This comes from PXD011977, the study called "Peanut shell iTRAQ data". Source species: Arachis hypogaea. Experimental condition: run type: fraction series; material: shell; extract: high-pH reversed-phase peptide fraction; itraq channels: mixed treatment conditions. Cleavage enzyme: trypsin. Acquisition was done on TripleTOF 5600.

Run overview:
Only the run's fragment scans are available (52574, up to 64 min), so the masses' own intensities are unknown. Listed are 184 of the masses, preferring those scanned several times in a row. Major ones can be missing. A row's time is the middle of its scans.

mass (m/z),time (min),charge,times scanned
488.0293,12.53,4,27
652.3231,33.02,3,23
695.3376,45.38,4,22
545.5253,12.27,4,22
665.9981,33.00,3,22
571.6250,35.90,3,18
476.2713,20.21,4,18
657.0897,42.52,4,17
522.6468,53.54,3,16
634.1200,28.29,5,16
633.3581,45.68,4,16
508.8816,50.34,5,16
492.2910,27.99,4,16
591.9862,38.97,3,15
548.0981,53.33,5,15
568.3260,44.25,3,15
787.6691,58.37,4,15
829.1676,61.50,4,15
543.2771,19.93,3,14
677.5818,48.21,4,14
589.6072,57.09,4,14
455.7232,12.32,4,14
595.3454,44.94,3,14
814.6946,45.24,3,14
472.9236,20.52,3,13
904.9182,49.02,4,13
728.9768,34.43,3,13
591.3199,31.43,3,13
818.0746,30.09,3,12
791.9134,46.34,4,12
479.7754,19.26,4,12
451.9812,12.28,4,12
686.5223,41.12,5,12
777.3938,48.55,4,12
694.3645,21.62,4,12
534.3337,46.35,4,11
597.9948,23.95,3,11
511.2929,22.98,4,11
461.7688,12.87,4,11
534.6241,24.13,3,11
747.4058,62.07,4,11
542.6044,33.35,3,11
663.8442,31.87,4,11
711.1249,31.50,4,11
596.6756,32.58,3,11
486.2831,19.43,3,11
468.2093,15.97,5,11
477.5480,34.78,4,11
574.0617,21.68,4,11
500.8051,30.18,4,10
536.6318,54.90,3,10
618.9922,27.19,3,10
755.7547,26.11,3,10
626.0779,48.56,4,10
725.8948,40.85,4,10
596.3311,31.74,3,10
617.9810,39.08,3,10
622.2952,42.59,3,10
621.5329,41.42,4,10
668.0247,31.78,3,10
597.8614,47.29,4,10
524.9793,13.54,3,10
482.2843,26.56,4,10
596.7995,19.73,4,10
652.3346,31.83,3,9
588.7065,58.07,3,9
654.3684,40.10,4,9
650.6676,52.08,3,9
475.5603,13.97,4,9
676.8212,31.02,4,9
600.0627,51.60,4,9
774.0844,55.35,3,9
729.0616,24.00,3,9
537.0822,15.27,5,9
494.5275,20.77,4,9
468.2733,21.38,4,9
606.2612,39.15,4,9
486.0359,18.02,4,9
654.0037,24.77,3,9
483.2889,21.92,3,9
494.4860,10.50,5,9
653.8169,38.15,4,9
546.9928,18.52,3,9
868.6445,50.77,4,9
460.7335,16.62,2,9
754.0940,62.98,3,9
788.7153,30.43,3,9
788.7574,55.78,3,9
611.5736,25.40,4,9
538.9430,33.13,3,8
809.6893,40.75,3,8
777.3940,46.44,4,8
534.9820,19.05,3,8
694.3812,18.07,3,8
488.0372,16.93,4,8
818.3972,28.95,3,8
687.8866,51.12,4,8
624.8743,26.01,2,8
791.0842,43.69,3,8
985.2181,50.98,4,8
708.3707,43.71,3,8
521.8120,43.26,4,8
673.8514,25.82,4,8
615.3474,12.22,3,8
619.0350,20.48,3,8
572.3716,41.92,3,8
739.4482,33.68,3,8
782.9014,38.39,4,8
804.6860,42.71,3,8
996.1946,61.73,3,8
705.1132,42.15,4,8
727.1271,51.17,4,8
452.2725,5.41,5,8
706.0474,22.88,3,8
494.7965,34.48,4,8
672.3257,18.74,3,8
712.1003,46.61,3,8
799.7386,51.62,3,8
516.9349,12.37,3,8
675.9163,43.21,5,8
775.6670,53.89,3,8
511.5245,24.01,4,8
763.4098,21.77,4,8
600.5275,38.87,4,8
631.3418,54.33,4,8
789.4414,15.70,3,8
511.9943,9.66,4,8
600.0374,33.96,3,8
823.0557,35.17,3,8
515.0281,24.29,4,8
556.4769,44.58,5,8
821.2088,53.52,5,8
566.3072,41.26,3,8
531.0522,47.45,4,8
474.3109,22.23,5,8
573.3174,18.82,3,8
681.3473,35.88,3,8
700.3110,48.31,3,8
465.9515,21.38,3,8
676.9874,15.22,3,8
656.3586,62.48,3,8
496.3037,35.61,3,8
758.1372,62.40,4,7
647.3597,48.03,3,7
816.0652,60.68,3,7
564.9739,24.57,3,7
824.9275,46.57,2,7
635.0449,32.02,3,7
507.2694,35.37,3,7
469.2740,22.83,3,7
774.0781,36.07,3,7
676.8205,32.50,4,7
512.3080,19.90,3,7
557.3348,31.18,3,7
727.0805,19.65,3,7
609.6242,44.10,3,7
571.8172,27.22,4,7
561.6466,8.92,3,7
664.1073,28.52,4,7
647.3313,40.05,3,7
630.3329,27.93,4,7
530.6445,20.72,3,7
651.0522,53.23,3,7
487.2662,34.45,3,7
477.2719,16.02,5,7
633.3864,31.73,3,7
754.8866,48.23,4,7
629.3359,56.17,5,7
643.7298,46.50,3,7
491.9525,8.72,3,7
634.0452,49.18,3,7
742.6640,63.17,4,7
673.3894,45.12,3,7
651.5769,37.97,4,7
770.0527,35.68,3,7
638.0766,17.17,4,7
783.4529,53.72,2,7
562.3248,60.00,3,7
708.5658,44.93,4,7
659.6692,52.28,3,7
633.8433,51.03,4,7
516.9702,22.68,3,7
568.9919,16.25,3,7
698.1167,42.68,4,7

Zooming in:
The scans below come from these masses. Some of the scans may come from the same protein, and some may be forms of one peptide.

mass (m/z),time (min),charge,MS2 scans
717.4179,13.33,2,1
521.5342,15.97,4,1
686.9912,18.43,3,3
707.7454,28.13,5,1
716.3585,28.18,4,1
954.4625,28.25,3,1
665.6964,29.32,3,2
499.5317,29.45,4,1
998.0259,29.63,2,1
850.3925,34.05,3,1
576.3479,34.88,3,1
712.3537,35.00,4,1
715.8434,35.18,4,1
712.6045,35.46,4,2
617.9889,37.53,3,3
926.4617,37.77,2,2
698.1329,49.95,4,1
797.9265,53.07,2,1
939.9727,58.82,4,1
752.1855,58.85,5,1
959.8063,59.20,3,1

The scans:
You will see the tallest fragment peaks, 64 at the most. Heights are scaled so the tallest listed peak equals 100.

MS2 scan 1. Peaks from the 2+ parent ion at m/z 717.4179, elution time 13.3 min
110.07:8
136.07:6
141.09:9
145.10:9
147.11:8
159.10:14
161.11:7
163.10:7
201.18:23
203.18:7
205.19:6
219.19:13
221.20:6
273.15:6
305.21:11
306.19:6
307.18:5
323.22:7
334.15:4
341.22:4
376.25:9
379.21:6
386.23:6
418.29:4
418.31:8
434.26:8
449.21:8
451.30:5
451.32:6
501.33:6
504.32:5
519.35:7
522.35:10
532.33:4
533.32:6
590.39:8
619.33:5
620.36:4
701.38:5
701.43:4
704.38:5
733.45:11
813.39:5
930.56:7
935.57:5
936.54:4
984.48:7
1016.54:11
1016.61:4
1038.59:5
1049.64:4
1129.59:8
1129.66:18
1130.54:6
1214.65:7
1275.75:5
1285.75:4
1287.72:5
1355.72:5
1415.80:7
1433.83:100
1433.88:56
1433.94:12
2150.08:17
Fragment matches: y1+ +K(+304.21) = 451.32, y6+ = 1016.54, b2+ +(+304.21)-LT = 519.35, b4+ +VD = 733.45, b2-H2O+ = 501.33, tag ion = 305.21
Peptide: (+304.21)-LTVDYSK(+304.21)
Estimated confidence: 0.90
From: CBM20 domain-containing protein (Ahy_B09g099418, A0A444XTP1)

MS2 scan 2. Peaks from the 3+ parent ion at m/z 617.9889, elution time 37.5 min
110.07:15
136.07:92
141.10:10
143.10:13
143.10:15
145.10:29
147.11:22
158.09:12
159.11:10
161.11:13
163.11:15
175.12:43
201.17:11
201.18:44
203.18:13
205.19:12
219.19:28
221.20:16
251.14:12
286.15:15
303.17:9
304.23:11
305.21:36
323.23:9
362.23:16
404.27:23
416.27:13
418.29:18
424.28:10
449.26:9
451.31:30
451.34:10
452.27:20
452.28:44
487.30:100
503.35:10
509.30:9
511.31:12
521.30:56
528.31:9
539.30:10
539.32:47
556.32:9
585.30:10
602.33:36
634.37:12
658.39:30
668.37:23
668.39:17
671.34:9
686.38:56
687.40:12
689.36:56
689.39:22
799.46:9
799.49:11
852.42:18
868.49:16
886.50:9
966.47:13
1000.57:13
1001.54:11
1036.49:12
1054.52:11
Fragment matches: y1+ +R = 175.12, y2+ +Q = 303.17, y3+ +I = 416.27, y4+ +A = 487.30, y5+ +N(+0.98) = 602.33, y6+ +S = 689.36, y7+ +Y = 852.42, y8+ +N = 966.47, b1+ +(+304.21)-F = 452.28, b2+ +S = 539.32, b3+ +F = 686.38, b4+ +L = 799.46, b5+ +S = 886.50, y1-NH3+ = 158.09, y2-NH3+ = 286.15, y5-NH3+ = 585.30, y6-H2O+ = 671.34, b2-H2O+ = 521.30, b3-H2O+ = 668.37, b5-H2O+ = 868.49, a1+ = 424.28, a2+ = 511.31, a3+ = 658.39, immonium Y = 136.07, tag ion = 305.21
Peptide: (+304.21)-FSFLSNYSN(+0.98)AIQR
Estimated confidence: 0.99
From: Succinate dehydrogenase subunit 6, mitochondrial (Ahy_B04g070785, A0A444ZJ86)

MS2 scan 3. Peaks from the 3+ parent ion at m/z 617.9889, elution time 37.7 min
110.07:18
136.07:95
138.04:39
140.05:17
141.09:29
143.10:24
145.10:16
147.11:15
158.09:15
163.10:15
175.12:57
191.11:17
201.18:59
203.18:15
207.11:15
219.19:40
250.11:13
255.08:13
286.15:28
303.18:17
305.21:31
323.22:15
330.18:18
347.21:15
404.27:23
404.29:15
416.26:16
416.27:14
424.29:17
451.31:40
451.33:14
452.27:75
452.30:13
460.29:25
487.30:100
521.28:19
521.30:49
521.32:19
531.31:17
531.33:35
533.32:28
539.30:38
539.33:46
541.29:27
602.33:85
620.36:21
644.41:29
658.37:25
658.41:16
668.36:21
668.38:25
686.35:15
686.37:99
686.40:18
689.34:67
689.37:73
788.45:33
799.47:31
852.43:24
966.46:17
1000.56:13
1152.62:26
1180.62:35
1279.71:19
Same precursor as scan 2 and at about the same time. Recurring here: scan 2's b4+, y1+, y2+, y4+, y5+, y6+, y7+ and y8+.
Fragment matches: y1+ +R = 175.12, y2+ +Q = 303.18, y3+ +I = 416.26, y4+ +A = 487.30, y5+ +N(+0.98) = 602.33, y6+ +S = 689.37, y7+ +Y = 852.43, y8+ +N = 966.46, b1+ +(+304.21)-F = 452.27, b2+ +S = 539.30, b3+ +F = 686.37, b4+ +L = 799.47, b6+ +SN = 1000.56, y1-NH3+ = 158.09, y2-NH3+ = 286.15, b2-H2O+ = 521.30, b3-H2O+ = 668.38, a1+ = 424.29, a3+ = 658.37, immonium Y = 136.07
Peptide: (+304.21)-FSFLSNYSN(+0.98)AIQR
Estimated confidence: 0.99
From: Succinate dehydrogenase subunit 6, mitochondrial (Ahy_B04g070785, A0A444ZJ86)

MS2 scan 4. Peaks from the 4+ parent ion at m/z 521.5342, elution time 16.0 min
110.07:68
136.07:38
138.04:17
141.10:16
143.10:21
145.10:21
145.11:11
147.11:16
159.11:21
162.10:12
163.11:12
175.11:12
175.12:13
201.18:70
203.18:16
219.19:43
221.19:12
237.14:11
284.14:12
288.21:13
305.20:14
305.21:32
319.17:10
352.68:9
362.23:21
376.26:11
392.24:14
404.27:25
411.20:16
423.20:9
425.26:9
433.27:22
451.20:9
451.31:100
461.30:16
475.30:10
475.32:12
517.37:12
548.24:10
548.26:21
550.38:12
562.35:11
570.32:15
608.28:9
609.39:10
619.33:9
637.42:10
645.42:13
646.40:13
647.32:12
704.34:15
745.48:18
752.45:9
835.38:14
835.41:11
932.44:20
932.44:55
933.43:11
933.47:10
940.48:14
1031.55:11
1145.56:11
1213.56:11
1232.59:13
Fragment matches: y1+ +R = 175.12, y2+ +I = 288.21, y3+ +H = 425.26, b1+ +(+304.21)-G = 362.23, b2+ +A = 433.27, b3+ +H = 570.32, b7+ = 940.48, immonium H = 110.07, tag ion = 305.21
Peptide: (+304.21)-GAHQGQGLGNSFLSHIR
Estimated confidence: 0.90
From: Obg-like ATPase 1 (Ahy_B04g069871, A0A444ZDX5)

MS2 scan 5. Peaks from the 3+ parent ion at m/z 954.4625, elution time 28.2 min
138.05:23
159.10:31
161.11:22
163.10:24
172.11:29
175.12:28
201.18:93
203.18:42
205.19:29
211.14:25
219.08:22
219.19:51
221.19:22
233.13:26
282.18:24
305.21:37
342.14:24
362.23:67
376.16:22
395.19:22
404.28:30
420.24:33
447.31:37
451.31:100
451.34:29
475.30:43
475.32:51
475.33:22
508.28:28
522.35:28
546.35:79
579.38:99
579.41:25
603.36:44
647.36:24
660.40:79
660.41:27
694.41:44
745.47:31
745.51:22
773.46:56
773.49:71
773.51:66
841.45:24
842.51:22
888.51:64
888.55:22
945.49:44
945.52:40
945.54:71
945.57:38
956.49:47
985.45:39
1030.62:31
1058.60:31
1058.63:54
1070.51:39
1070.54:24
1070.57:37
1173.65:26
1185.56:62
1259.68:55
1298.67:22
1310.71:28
Fragment matches: y1+ +K(+304.21) = 451.31, y2+ +A = 522.35, y3+ +G = 579.38, y4+ +D = 694.41, y6+ +DF = 956.49, y8+ +GG = 1070.54, y9+ +D = 1185.56, y10+ +I = 1298.67, b1+ +(+304.21)-G = 362.23, b2+ +L = 475.32, b3+ +A = 546.35, b5+ +GG = 660.40, b6+ +L = 773.49, tag ion = 305.21
Peptide: (+304.21)-GLAGGLNGLNSSAM(+15.99)IDGGDFDGAK(+304.21)
Estimated confidence: 0.98
From: NADPH-protochlorophyllide oxidoreductase (Ahy_A08g040226, A0A445BZ81)

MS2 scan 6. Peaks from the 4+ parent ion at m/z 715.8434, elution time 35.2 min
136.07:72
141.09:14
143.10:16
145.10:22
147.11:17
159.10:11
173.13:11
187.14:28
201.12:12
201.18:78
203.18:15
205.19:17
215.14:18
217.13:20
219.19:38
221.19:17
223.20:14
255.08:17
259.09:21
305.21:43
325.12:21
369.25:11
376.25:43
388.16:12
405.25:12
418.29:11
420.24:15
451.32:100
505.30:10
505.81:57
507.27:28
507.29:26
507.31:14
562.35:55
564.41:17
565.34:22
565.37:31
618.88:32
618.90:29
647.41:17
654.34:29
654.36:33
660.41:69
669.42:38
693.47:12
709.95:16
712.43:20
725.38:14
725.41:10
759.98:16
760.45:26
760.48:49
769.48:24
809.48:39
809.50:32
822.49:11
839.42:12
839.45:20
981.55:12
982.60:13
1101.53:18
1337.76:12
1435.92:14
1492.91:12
Fragment matches: y1+ +K(+304.21) = 451.32, y2+ +L = 564.41, y4+ +EE = 822.49, b1+ +(+304.21)-A = 376.25, b2+ +M = 507.29, b3+ +F = 654.36, b4+ +A = 725.38, b5+ +N = 839.45
Peptide: (+304.21)-AMFANMDTDNSGTITYEELK(+304.21) via the M+1 peak
Estimated confidence: 0.50
Could also be: (+304.21)-AMFANMDTDN(+0.98)SGTITYEELK(+304.21) 0.35
The extra dalton could be deamidation or an isotope peak.
From: non-specific serine/threonine protein kinase (Ahy_A04g021220, A0A445DJR0)

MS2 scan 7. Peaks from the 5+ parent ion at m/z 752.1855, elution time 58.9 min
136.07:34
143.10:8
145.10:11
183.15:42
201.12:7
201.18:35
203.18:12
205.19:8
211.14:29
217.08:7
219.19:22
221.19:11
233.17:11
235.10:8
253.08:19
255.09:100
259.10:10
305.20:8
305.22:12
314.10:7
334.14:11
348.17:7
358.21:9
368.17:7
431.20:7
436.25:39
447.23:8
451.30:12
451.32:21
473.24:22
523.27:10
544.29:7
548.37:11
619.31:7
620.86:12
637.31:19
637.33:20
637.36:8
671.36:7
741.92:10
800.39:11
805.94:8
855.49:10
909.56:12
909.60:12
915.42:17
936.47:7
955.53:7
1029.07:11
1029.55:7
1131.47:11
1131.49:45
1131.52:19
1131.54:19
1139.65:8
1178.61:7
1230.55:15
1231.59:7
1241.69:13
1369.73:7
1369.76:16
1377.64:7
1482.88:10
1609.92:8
Fragment matches: y1+ +K(+304.21) = 451.32, y5+ = 855.49, y8+ +GAR = 1139.65, y9++ +T = 620.86, y10+ +E = 1369.73, y11++ +L = 741.92, y12++ +Q = 805.94, y15++ +DAI = 955.53, y15+++ = 637.36, b1+ +(+304.21)-M = 436.25, b2+ +S = 523.27, b3+ +N = 637.33, b4+ +Y = 800.39, b5+ +D = 915.42, b7+ +TD = 1131.49, b8+ +V = 1230.55, b9+ +F = 1377.64, b3-H2O+ = 619.31, internal FDA = 334.14, internal FLP = 358.21, immonium Y = 136.07, tag ion = 305.22
Peptide: (+304.21)-MSNYDTDVFLPIFDAIQLETGARPYSGK(+304.21)
Estimated confidence: 0.99
From: Alanine--tRNA ligase (Ahy_B03g067845, A0A445A7V3)

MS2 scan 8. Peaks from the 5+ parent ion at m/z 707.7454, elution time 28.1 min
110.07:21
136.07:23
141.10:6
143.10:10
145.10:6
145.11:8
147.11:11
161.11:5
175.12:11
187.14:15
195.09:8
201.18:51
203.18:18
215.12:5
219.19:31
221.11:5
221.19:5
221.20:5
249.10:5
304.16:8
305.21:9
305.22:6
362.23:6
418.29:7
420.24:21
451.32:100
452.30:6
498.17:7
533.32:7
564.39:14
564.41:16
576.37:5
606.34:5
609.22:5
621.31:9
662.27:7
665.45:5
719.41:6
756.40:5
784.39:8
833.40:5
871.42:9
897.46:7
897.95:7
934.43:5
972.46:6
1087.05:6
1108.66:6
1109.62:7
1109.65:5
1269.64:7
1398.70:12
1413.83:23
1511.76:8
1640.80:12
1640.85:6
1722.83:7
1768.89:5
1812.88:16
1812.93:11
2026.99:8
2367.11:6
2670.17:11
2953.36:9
Fragment matches: y1+ +K(+304.21) = 451.32, y2+ +I = 564.41, y3+ +T = 665.45, y13+ = 1722.83, b1+ +(+304.21)-D = 420.24, b4+ +GSG = 621.31, b5+ +Y = 784.39, b6+ +I = 897.46, b9+ +TRD = 1269.64, b10+ +E = 1398.70, b11+ +L = 1511.76, b12+ +E = 1640.80, b13++ +T = 871.42, b14+ +A = 1812.88, b15++ +M = 972.46, b19+ = 2367.11, b20+++ +M = 833.40, b22+ +GD = 2670.17, b14-H2O++ = 897.95, b16-H2O+ = 2026.99, b25-H2O+ = 2953.36, internal HG = 195.09
Peptide: (+304.21)-DGSGYITRDELETAMTQHGMGDEATIK(+304.21)
Estimated confidence: 0.99
From: non-specific serine/threonine protein kinase (Ahy_A04g021220, A0A445DJR0)

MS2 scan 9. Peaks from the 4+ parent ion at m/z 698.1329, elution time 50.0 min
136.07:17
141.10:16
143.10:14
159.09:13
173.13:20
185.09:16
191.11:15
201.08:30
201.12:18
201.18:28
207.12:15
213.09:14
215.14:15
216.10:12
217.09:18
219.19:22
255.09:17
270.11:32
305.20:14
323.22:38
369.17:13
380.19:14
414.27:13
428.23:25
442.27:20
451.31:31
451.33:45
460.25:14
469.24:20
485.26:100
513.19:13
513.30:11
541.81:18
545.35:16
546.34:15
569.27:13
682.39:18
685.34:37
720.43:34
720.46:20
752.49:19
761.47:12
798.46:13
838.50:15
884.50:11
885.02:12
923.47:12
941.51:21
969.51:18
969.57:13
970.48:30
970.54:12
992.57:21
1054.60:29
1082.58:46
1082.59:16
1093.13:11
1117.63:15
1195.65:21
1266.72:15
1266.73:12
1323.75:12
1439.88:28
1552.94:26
Fragment matches: y1+ +K(+304.21) = 451.33, y8+ = 1266.72, b2+ +IS = 201.12, b9+ = 969.51, b9++ = 485.26, b10+ +L = 1082.59, b10++ = 541.81, b12+ +LQ = 1323.75, a2+ = 173.13
Peptide: ISFNSIHGILLQLSSLLDINC(+57.02)K(+304.21)
Estimated confidence: 0.35
From: Uncharacterized protein (Ahy_A10g047689, A0A445B357), if the peptide is right

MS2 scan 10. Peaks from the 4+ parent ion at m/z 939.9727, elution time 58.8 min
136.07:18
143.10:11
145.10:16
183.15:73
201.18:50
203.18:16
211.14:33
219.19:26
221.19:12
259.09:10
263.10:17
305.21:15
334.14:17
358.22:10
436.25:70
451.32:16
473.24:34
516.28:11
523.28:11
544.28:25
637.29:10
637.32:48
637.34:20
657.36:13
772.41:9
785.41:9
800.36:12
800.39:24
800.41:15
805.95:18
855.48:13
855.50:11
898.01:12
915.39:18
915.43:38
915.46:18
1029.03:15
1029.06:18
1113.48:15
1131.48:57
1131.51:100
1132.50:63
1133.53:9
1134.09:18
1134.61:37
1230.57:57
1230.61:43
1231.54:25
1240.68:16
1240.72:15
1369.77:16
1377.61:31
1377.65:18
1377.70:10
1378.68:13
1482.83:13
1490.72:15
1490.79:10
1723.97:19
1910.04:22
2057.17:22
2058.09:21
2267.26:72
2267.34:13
The same neutral mass as scan 7, in a different charge state and at about the same time. Recurring here: that scan's b4+, b5+, b7+, b8+, b9+, y1+, y5+ and y12++.
Fragment matches: y1+ +K(+304.21) = 451.32, y5+ = 855.48, y9+ = 1240.68, y11+ +LE = 1482.83, y12++ +Q = 805.95, y13+ +I = 1723.97, y14++ +A = 898.01, y15+ +D = 1910.04, y15+++ = 637.34, y16++ +F = 1029.06, y18+ +PI = 2267.26, b1+ +(+304.21)-M = 436.25, b2+ +S = 523.28, b3+ +N = 637.32, b4+ +Y = 800.39, b5+ +D = 915.43, b7+ +TD = 1131.48, b8+ +V = 1230.57, b9+ +F = 1377.61, b10+ +L = 1490.72, b7-H2O+ = 1113.48, internal PIFD = 473.24, internal PIFDA = 544.28, internal PIFDAI = 657.36
Peptide: (+304.21)-MSNYDTDVFLPIFDAIQLETGARPYSGK(+304.21)
Estimated confidence: 0.99
From: Alanine--tRNA ligase (Ahy_B03g067845, A0A445A7V3)

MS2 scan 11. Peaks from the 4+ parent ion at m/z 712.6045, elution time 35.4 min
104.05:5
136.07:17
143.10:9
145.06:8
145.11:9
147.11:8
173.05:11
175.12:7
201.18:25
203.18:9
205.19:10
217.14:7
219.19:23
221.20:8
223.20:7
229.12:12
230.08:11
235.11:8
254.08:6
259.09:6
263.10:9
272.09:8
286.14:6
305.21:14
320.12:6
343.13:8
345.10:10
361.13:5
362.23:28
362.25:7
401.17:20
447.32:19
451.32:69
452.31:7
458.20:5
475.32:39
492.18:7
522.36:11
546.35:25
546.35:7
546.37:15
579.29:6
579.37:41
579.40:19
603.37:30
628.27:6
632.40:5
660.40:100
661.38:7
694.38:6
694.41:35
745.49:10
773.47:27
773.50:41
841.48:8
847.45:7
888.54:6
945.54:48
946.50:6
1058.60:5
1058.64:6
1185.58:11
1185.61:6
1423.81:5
Fragment matches: y1+ +K(+304.21) = 451.32, y2+ +A = 522.36, y3+ +G = 579.37, y4+ +D = 694.41, y5+ +F = 841.48, y9+ = 1185.58, b1+ +(+304.21)-G = 362.23, b2+ +L = 475.32, b3+ +A = 546.35, b4+ +G = 603.37, b5+ +G = 660.40, b6+ +L = 773.47, b8+ +N(+0.98)G = 945.54, b9+ +L = 1058.60, a2+ = 447.32, a6+ = 745.49, internal N(+0.98)G-CO = 145.06, internal N(+0.98)G = 173.05, internal LN(+0.98) = 229.12, internal DGG = 230.08, internal DF-CO = 235.11, internal DF = 263.10, internal GDF = 320.12, internal DGGD = 345.10, immonium M = 104.05, tag ion = 305.21
Peptide: (+304.21)-GLAGGLN(+0.98)GLNSSAMIDGGDFDGAK(+304.21) via the M+1 peak
Estimated confidence: 0.55
Could also be: (+304.21)-GLAGGLN(+0.98)GLN(+0.98)SSAMIDGGDFDGAK(+304.21) 0.30
The extra dalton could be deamidation or an isotope peak.
From: NADPH-protochlorophyllide oxidoreductase (Ahy_A08g040226, A0A445BZ81)

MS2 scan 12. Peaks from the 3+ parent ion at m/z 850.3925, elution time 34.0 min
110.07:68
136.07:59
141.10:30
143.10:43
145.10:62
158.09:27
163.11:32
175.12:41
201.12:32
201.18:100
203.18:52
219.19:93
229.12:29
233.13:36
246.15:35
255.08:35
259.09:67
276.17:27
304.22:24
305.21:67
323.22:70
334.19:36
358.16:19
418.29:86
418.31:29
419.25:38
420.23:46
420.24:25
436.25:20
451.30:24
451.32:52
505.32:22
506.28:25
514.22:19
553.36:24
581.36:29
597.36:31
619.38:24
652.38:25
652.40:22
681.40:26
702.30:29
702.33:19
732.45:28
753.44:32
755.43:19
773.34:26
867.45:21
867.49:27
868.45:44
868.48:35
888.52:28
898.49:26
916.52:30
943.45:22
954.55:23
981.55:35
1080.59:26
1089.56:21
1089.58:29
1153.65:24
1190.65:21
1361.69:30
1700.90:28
Fragment matches: y1+ +R = 175.12, y2+ +A = 246.15, y6+ = 702.30, y7+ +A = 773.34, y9+ +GL = 943.45, b1+ +(+304.21)-I = 418.29, b2+ +Y = 581.36, b3+ +A = 652.40, b4+ +T = 753.44, b5+ +Y = 916.52, b5-H2O+ = 898.49, a2+ = 553.36, a5+ = 888.52, immonium Y = 136.07, tag ion = 305.21
Peptide: (+304.21)-IYATYFGGDENAGLAPDN(+0.98)EAR
Estimated confidence: 0.90
From: Alanine--tRNA ligase (Ahy_B03g067845, A0A445A7V3)

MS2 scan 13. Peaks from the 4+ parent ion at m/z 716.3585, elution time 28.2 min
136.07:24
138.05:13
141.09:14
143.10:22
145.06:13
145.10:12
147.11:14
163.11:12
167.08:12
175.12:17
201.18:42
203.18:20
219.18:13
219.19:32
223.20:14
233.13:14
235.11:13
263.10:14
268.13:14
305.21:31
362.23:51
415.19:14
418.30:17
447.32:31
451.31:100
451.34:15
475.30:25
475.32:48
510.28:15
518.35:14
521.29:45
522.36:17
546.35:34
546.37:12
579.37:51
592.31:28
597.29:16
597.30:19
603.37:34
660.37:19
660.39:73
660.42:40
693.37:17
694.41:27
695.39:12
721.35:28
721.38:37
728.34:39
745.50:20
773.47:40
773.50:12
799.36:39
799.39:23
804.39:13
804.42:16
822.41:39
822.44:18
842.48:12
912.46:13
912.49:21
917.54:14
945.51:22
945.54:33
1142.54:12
Against scan 5, the neutral mass is about 1.04 Da heavier. Recurring here: that scan's b2+, b3+, b5+, b6+, y1+, y2+, y3+ and y4+.
Fragment matches: y1+ +K(+304.21) = 451.31, y2+ +A = 522.36, y3+ +G = 579.37, y4+ +D = 694.41, b1+ +(+304.21)-G = 362.23, b2+ +L = 475.32, b3+ +A = 546.35, b4+ +G = 603.37, b5+ +G = 660.39, b6+ +L = 773.47, b8+ +N(+0.98)G = 945.54, a2+ = 447.32, a3+ = 518.35, a8+ = 917.54, tag ion = 305.21
Peptide: (+304.21)-GLAGGLN(+0.98)GLNSSAM(+15.99)IDGGDFDGAK(+304.21)
Estimated confidence: 0.70
Could also be: (+304.21)-GLAGGLNGLNSSAM(+15.99)IDGGDFDGAK(+304.21) via the M+1 peak 0.05
The extra dalton could be deamidation or an isotope peak.
From: NADPH-protochlorophyllide oxidoreductase (Ahy_A08g040226, A0A445BZ81), if the peptide is right

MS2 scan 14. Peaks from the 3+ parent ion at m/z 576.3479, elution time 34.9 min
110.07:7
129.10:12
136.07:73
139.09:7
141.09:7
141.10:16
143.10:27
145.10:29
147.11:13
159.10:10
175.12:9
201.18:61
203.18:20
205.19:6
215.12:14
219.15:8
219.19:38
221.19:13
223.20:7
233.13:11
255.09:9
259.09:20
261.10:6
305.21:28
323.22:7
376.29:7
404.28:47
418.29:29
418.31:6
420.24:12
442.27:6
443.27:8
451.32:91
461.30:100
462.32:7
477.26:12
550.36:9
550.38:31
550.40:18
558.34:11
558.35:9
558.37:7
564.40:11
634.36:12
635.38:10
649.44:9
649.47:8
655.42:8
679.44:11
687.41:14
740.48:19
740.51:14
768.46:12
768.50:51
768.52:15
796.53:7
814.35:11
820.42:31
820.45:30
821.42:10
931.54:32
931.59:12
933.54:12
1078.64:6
Fragment matches: y1+ +K(+304.21) = 451.32, y2+ +V = 550.38, y3+ +V = 649.44, y4+ +F = 796.53, b1+ +(+304.21)-V = 404.28, b2+ +G = 461.30, b3+ +P = 558.35, b4+ +P = 655.42, b5+ +L = 768.50, b6+ +Y = 931.54, b7+ +F = 1078.64, a1+ = 376.29, immonium Y = 136.07, tag ion = 305.21
Peptide: (+304.21)-VGPPLYFVVK(+304.21)
Estimated confidence: 0.99
From: SSD domain-containing protein (Ahy_B07g088955, A0A444YG35)

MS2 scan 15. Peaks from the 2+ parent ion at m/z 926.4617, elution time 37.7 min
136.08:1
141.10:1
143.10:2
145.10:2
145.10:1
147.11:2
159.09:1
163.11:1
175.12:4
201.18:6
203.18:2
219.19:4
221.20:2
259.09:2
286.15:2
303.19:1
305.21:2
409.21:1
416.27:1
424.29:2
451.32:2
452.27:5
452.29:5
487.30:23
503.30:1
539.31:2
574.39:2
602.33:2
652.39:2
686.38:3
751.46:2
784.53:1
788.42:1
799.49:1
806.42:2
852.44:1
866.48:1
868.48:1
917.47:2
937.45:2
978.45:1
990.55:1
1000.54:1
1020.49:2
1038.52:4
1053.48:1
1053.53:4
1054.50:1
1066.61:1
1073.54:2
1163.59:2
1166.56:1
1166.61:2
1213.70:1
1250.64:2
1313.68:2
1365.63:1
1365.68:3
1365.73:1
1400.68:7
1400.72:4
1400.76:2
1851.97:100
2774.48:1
Same neutral mass as scan 2, in a different charge state and at about the same time. Recurring here: that scan's b1+, b2+, b3+, y1+, y4+ and y5+.
Fragment matches: y1+ +R = 175.12, y4+ +AIQ = 487.30, y5+ +N(+0.98) = 602.33, y9+ = 1053.48, y12+ +SFL = 1400.68, b1+ +(+304.21)-F = 452.27, b2+ +S = 539.31, b3+ +F = 686.38, b6+ +LSN = 1000.54, b7+ +Y = 1163.59, b8+ +S = 1250.64, b9+ +N(+0.98) = 1365.68, y2-NH3+ = 286.15, b5-H2O+ = 868.48, a1+ = 424.29, prec-H2O++ = 917.47, immonium Y = 136.08, tag ion = 305.21
Peptide: (+304.21)-FSFLSNYSN(+0.98)AIQR
Estimated confidence: 0.99
From: Succinate dehydrogenase subunit 6, mitochondrial (Ahy_B04g070785, A0A444ZJ86)

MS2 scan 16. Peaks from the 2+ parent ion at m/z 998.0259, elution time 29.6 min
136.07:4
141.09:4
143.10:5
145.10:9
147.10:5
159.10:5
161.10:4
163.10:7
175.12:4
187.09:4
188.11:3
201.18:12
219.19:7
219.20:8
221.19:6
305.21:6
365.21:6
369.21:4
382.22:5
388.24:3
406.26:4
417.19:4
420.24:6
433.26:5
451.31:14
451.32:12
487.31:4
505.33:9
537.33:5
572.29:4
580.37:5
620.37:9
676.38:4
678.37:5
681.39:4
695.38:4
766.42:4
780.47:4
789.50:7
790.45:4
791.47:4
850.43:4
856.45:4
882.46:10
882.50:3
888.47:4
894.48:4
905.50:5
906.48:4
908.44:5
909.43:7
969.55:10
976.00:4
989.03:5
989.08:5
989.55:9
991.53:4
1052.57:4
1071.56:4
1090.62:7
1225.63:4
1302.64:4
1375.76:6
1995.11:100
Fragment matches: y1+ +K(+304.21) = 451.32, y2+ +E = 580.37, y4+ +VT = 780.47, y6+ +FY = 1090.62, y9+ +GID = 1375.76, b1+ +(+304.21)-T = 406.26, b2+ +V = 505.33, b3+ +D = 620.37, b5+ +GI = 790.45, b6+ +D = 905.50, b7+ +F = 1052.57, b2-H2O+ = 487.31, prec-H2O++ = 989.03, prec-NH3++ = 989.55, prec+ = 1995.11
Peptide: (+304.21)-TVDGIDFYVTEK(+304.21)
Estimated confidence: 0.99
From: SSD domain-containing protein (Ahy_B07g088955, A0A444YG35)

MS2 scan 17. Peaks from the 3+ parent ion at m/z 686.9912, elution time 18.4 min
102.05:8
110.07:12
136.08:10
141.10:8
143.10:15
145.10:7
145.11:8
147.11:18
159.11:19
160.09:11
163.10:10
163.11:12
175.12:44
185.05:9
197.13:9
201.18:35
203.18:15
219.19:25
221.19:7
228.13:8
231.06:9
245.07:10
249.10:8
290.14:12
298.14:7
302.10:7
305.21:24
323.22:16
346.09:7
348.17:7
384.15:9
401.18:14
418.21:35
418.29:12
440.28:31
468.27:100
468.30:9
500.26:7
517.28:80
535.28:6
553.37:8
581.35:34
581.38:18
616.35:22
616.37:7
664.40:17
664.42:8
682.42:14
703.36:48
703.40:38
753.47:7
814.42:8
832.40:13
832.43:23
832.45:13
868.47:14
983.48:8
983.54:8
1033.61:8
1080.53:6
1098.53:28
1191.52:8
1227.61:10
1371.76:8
Fragment matches: y1+ +R = 175.12, y2+ +D = 290.14, y3+ +Q = 418.21, y4+ +V = 517.28, y5+ +V = 616.35, y6+ +S = 703.36, y7+ +E = 832.40, y10+ +DDE = 1191.52, b1+ +(+304.21)-Y = 468.27, b2+ +L = 581.35, b5+ +TAD = 868.47, b7+ +DD = 1098.53, y3-NH3+ = 401.18, b3-H2O+ = 664.40, b7-H2O+ = 1080.53, a1+ = 440.28, a2+ = 553.37, internal VQ = 228.13, internal ADD = 302.10, immonium E = 102.05, immonium Y = 136.08, tag ion = 305.21
Peptide: (+304.21)-YLTADDDEESVVQDR
Estimated confidence: 0.99
From: Uncharacterized protein (Ahy_B03g062656, A0A444ZUV5)

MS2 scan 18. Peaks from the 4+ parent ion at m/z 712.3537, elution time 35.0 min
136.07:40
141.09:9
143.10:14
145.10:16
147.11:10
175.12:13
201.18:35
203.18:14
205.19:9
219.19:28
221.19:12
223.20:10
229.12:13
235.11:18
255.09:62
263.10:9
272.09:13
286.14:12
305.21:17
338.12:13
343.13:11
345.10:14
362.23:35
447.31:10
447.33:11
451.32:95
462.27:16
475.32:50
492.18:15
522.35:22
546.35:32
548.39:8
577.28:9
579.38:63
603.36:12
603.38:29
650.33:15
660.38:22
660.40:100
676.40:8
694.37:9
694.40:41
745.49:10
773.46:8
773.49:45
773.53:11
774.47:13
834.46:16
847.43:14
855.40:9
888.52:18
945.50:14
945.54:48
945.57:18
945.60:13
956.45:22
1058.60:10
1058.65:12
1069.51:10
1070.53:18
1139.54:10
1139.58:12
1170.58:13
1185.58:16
Relative to scan 5, the neutral mass is about 14.98 Da lighter. The peaks in common include that scan's b5+, b6+, y1+, y2+, y3+, y4+, y8+ and y9+.
Fragment matches: y1+ +K(+304.21) = 451.32, y2+ +A = 522.35, y3+ +G = 579.38, y4+ +D = 694.40, y8+ = 1070.53, y9+ +D = 1185.58, b1+ +(+304.21)-G = 362.23, b2+ +L = 475.32, b3+ +A = 546.35, b4+ +G = 603.38, b5+ +G = 660.40, b6+ +L = 773.49, b7+ +N(+0.98) = 888.52, b8+ +G = 945.54, b9+ +L = 1058.60, y4-H2O+ = 676.40, a2+ = 447.33, a6+ = 745.49, internal LN(+0.98) = 229.12, internal GLN(+0.98) = 286.14, internal DGGD = 345.10
Peptide: (+304.21)-GLAGGLN(+0.98)GLNSSAMIDGGDFDGAK(+304.21)
Estimated confidence: 0.95
From: NADPH-protochlorophyllide oxidoreductase (Ahy_A08g040226, A0A445BZ81)

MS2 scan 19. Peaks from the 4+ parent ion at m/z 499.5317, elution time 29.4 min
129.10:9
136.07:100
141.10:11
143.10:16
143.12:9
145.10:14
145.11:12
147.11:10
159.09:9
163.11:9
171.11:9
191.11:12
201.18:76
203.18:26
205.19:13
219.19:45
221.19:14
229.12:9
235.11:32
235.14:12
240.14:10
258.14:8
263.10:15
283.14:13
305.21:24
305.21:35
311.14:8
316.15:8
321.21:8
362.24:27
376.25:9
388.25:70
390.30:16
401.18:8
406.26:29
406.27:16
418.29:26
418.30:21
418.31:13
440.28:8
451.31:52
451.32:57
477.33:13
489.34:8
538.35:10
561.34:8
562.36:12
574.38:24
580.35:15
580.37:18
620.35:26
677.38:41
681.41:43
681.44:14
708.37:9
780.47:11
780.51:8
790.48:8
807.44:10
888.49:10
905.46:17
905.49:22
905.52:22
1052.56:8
Same neutral mass as scan 16, at another charge and at about the same time. Recurring here: that scan's b1+, b6+, b7+, y1+, y2+ and y4+.
Fragment matches: y1+ +K(+304.21) = 451.32, y2+ +E = 580.35, y3+ +T = 681.41, y4+ +V = 780.47, b1+ +(+304.21)-T = 406.26, b3+ +VD = 620.35, b4+ +G = 677.38, b6+ +ID = 905.49, b7+ +F = 1052.56, y2-H2O+ = 562.36, a2+ = 477.33, immonium Y = 136.07, tag ion = 305.21
Peptide: (+304.21)-TVDGIDFYVTEK(+304.21)
Estimated confidence: 0.99
From: SSD domain-containing protein (Ahy_B07g088955, A0A444YG35)

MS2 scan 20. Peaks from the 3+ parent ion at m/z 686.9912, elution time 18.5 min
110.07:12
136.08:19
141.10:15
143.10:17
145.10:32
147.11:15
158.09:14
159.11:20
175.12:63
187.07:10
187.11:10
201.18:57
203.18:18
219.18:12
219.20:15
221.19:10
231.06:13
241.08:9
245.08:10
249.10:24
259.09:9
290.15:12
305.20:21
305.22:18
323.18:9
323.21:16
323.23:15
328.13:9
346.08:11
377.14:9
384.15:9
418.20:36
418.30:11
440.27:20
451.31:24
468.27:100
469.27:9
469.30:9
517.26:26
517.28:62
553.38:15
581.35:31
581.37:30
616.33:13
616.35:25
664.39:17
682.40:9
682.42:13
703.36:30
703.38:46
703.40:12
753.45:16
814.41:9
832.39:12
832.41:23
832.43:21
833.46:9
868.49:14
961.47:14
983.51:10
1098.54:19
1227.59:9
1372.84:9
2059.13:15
Same precursor as scan 17 and at about the same time. Recurring here: scan 17's b5+, b7+, y1+, y2+, y3+, y4+, y6+ and y7+.
Fragment matches: y1+ +R = 175.12, y2+ +D = 290.15, y3+ +Q = 418.20, y4+ +V = 517.28, y5+ +V = 616.33, y6+ +S = 703.38, y7+ +E = 832.41, y8+ +E = 961.47, b1+ +(+304.21)-Y = 468.27, b2+ +L = 581.35, b3+ +T = 682.40, b4+ +A = 753.45, b5+ +D = 868.49, b6+ +D = 983.51, b7+ +D = 1098.54, b8+ +E = 1227.59, y1-NH3+ = 158.09, y7-H2O+ = 814.41, b3-H2O+ = 664.39, a2+ = 553.38, internal AD = 187.07, internal SV = 187.11, internal DE = 245.08, immonium Y = 136.08, tag ion = 305.22
Peptide: (+304.21)-YLTADDDEESVVQDR
Estimated confidence: 0.99
From: Uncharacterized protein (Ahy_B03g062656, A0A444ZUV5)

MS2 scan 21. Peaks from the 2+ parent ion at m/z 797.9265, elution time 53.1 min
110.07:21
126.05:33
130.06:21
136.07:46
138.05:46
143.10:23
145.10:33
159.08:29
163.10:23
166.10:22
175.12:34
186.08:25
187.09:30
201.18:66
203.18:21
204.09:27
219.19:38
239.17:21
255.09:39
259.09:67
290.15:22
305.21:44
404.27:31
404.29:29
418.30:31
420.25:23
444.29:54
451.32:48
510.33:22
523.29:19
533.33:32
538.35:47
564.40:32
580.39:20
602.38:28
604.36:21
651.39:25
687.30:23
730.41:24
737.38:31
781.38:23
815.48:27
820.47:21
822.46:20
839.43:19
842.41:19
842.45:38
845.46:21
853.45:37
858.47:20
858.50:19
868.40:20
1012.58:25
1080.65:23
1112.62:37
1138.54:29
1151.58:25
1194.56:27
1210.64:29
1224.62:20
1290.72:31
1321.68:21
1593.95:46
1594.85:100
Fragment matches: y1+ +R = 175.12, y4+ +AVV = 444.29, y7+ +WLD = 858.47, b2+ +(+304.21)-SM = 523.29, b4+ +VD = 737.38, b7+ +WLD = 1151.58, b9+ +AV = 1321.68, prec+ = 1594.85, tag ion = 305.21
Peptide: (+304.21)-SMVDWLDAVVR
Estimated confidence: 0.90
From: Uncharacterized protein (Ahy_A10g047689, A0A445B357)

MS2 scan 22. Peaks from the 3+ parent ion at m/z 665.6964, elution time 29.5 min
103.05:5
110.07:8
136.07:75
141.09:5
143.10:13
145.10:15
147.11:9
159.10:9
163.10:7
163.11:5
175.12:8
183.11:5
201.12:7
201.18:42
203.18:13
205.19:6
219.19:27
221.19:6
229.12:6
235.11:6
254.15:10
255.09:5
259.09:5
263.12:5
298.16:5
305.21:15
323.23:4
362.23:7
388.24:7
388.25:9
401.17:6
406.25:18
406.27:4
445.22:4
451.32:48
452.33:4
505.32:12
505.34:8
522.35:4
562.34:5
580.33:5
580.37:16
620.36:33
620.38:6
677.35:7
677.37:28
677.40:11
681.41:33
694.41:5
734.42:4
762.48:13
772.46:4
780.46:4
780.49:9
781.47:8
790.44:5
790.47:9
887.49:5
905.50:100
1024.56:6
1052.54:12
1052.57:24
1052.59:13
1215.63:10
The same neutral mass as scan 16, at another charge and at about the same time. The peaks in common include scan 16's b1+, b2+, b6+, b7+, y1+, y2+ and y4+.
Fragment matches: y1+ +K(+304.21) = 451.32, y2+ +E = 580.37, y3+ +T = 681.41, y4+ +V = 780.49, b1+ +(+304.21)-T = 406.25, b2+ +V = 505.34, b3+ +D = 620.36, b4+ +G = 677.37, b5+ +I = 790.47, b6+ +D = 905.50, b7+ +F = 1052.57, b8+ +Y = 1215.63, y4-H2O+ = 762.48, b5-H2O+ = 772.46, b6-H2O+ = 887.49, internal ID = 229.12, internal DGID = 401.17, immonium Y = 136.07
Peptide: (+304.21)-TVDGIDFYVTEK(+304.21)
Estimated confidence: 0.99
From: SSD domain-containing protein (Ahy_B07g088955, A0A444YG35)

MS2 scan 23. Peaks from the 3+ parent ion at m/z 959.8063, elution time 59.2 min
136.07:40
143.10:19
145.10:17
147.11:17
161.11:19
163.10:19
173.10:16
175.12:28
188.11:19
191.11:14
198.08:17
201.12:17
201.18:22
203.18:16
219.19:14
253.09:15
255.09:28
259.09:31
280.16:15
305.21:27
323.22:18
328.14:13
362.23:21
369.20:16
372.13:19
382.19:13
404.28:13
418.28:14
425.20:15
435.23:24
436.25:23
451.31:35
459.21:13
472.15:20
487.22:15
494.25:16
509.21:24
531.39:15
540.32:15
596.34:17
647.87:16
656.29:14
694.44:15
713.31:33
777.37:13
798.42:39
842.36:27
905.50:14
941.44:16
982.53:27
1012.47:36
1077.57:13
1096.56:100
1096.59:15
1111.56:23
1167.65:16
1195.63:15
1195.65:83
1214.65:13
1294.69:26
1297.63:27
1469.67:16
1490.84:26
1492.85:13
Fragment matches: y1+ +R = 175.12, y4+ +C(+57.02)SS = 509.21, y5+ +F = 656.29, y6+ +G = 713.31, y7+ +E = 842.36, y9+ +AV = 1012.47, y14+ = 1469.67, b1+ +(+304.21)-G = 362.23, b3+ +PH = 596.34, b5+ +SN(+0.98) = 798.42, b6++ +A = 435.23, b7+ +I = 982.53, b8+ +N = 1096.56, b9+ +V = 1195.63, b10+ +V = 1294.69, b12-H2O+ = 1490.84, a9+ = 1167.65, tag ion = 305.21
Peptide: (+304.21)-GPHSN(+0.98)AINVVLTAADVAVEGFC(+57.02)SSR via the M+1 peak
Estimated confidence: 0.90
From: Protein EXORDIUM (Ahy_A07g036414, A0A445CG44)

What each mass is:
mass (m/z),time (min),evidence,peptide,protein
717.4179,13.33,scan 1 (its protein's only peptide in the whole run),(+304.21)-LTVDYSK(+304.21),CBM20 domain-containing protein (A0A444XTP1) (rests on one peptide)
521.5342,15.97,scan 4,(+304.21)-GAHQGQGLGNSFLSHIR,Obg-like ATPase 1 (A0A444ZDX5)
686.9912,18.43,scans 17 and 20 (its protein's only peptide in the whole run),(+304.21)-YLTADDDEESVVQDR,Uncharacterized protein (A0A444ZUV5) (rests on one peptide)
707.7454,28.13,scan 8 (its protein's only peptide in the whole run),(+304.21)-DGSGYITRDELETAMTQHGMGDEATIK(+304.21),non-specific serine/threonine protein kinase (A0A445DJR0) (rests on one peptide)
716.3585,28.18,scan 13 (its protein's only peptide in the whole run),(+304.21)-GLAGGLN(+0.98)GLNSSAM(+15.99)IDGGDFDGAK(+304.21) (uncertain),"NADPH-protochlorophyllide oxidoreductase (A0A445BZ81), if the peptide is right (rests on one peptide)"
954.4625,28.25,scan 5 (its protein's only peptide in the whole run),(+304.21)-GLAGGLNGLNSSAM(+15.99)IDGGDFDGAK(+304.21),NADPH-protochlorophyllide oxidoreductase (A0A445BZ81) (rests on one peptide)
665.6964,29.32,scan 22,(+304.21)-TVDGIDFYVTEK(+304.21),SSD domain-containing protein (A0A444YG35)
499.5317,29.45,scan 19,(+304.21)-TVDGIDFYVTEK(+304.21),SSD domain-containing protein (A0A444YG35)
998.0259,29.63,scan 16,(+304.21)-TVDGIDFYVTEK(+304.21),SSD domain-containing protein (A0A444YG35)
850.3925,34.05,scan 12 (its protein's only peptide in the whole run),(+304.21)-IYATYFGGDENAGLAPDN(+0.98)EAR,Alanine--tRNA ligase (A0A445A7V3) (rests on one peptide)
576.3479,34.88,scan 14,(+304.21)-VGPPLYFVVK(+304.21),SSD domain-containing protein (A0A444YG35)
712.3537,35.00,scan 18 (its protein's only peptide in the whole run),(+304.21)-GLAGGLN(+0.98)GLNSSAMIDGGDFDGAK(+304.21),NADPH-protochlorophyllide oxidoreductase (A0A445BZ81) (rests on one peptide)
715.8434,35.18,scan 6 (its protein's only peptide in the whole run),(+304.21)-AMFANMDTDNSGTITYEELK(+304.21) via the M+1 peak (uncertain),non-specific serine/threonine protein kinase (A0A445DJR0) (rests on one peptide)
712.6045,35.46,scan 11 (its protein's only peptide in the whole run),(+304.21)-GLAGGLN(+0.98)GLNSSAMIDGGDFDGAK(+304.21) via the M+1 peak (uncertain),NADPH-protochlorophyllide oxidoreductase (A0A445BZ81) (rests on one peptide)
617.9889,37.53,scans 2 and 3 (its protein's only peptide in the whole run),(+304.21)-FSFLSNYSN(+0.98)AIQR,"Succinate dehydrogenase subunit 6, mitochondrial (A0A444ZJ86) (rests on one peptide)"
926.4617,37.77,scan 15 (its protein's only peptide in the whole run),(+304.21)-FSFLSNYSN(+0.98)AIQR,"Succinate dehydrogenase subunit 6, mitochondrial (A0A444ZJ86) (rests on one peptide)"
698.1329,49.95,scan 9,ISFNSIHGILLQLSSLLDINC(+57.02)K(+304.21) (only a guess),"Uncharacterized protein (A0A445B357), if the peptide is right"
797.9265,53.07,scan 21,(+304.21)-SMVDWLDAVVR,Uncharacterized protein (A0A445B357)
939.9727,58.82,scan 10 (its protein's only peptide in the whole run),(+304.21)-MSNYDTDVFLPIFDAIQLETGARPYSGK(+304.21),Alanine--tRNA ligase (A0A445A7V3) (rests on one peptide)
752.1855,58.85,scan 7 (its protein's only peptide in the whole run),(+304.21)-MSNYDTDVFLPIFDAIQLETGARPYSGK(+304.21),Alanine--tRNA ligase (A0A445A7V3) (rests on one peptide)
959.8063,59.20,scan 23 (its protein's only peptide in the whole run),(+304.21)-GPHSN(+0.98)AINVVLTAADVAVEGFC(+57.02)SSR via the M+1 peak,Protein EXORDIUM (A0A445CG44) (rests on one peptide)

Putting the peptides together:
- Scans 6 and 8: 2 peptides of non-specific serine/threonine protein kinase (Ahy_A04g021220, A0A445DJR0). These scans cover residues 395-414 and 475-501 of its 535 residues.
- Scans 7, 10 and 12: 2 peptides of Alanine--tRNA ligase (Ahy_B03g067845, A0A445A7V3). These scans cover residues 191-211 and 312-339 of its 1048 residues.
- Scans 14, 16, 19 and 22: 2 peptides of SSD domain-containing protein (Ahy_B07g088955, A0A444YG35). These scans cover residues 151-162 and 882-891 of its 1277 residues.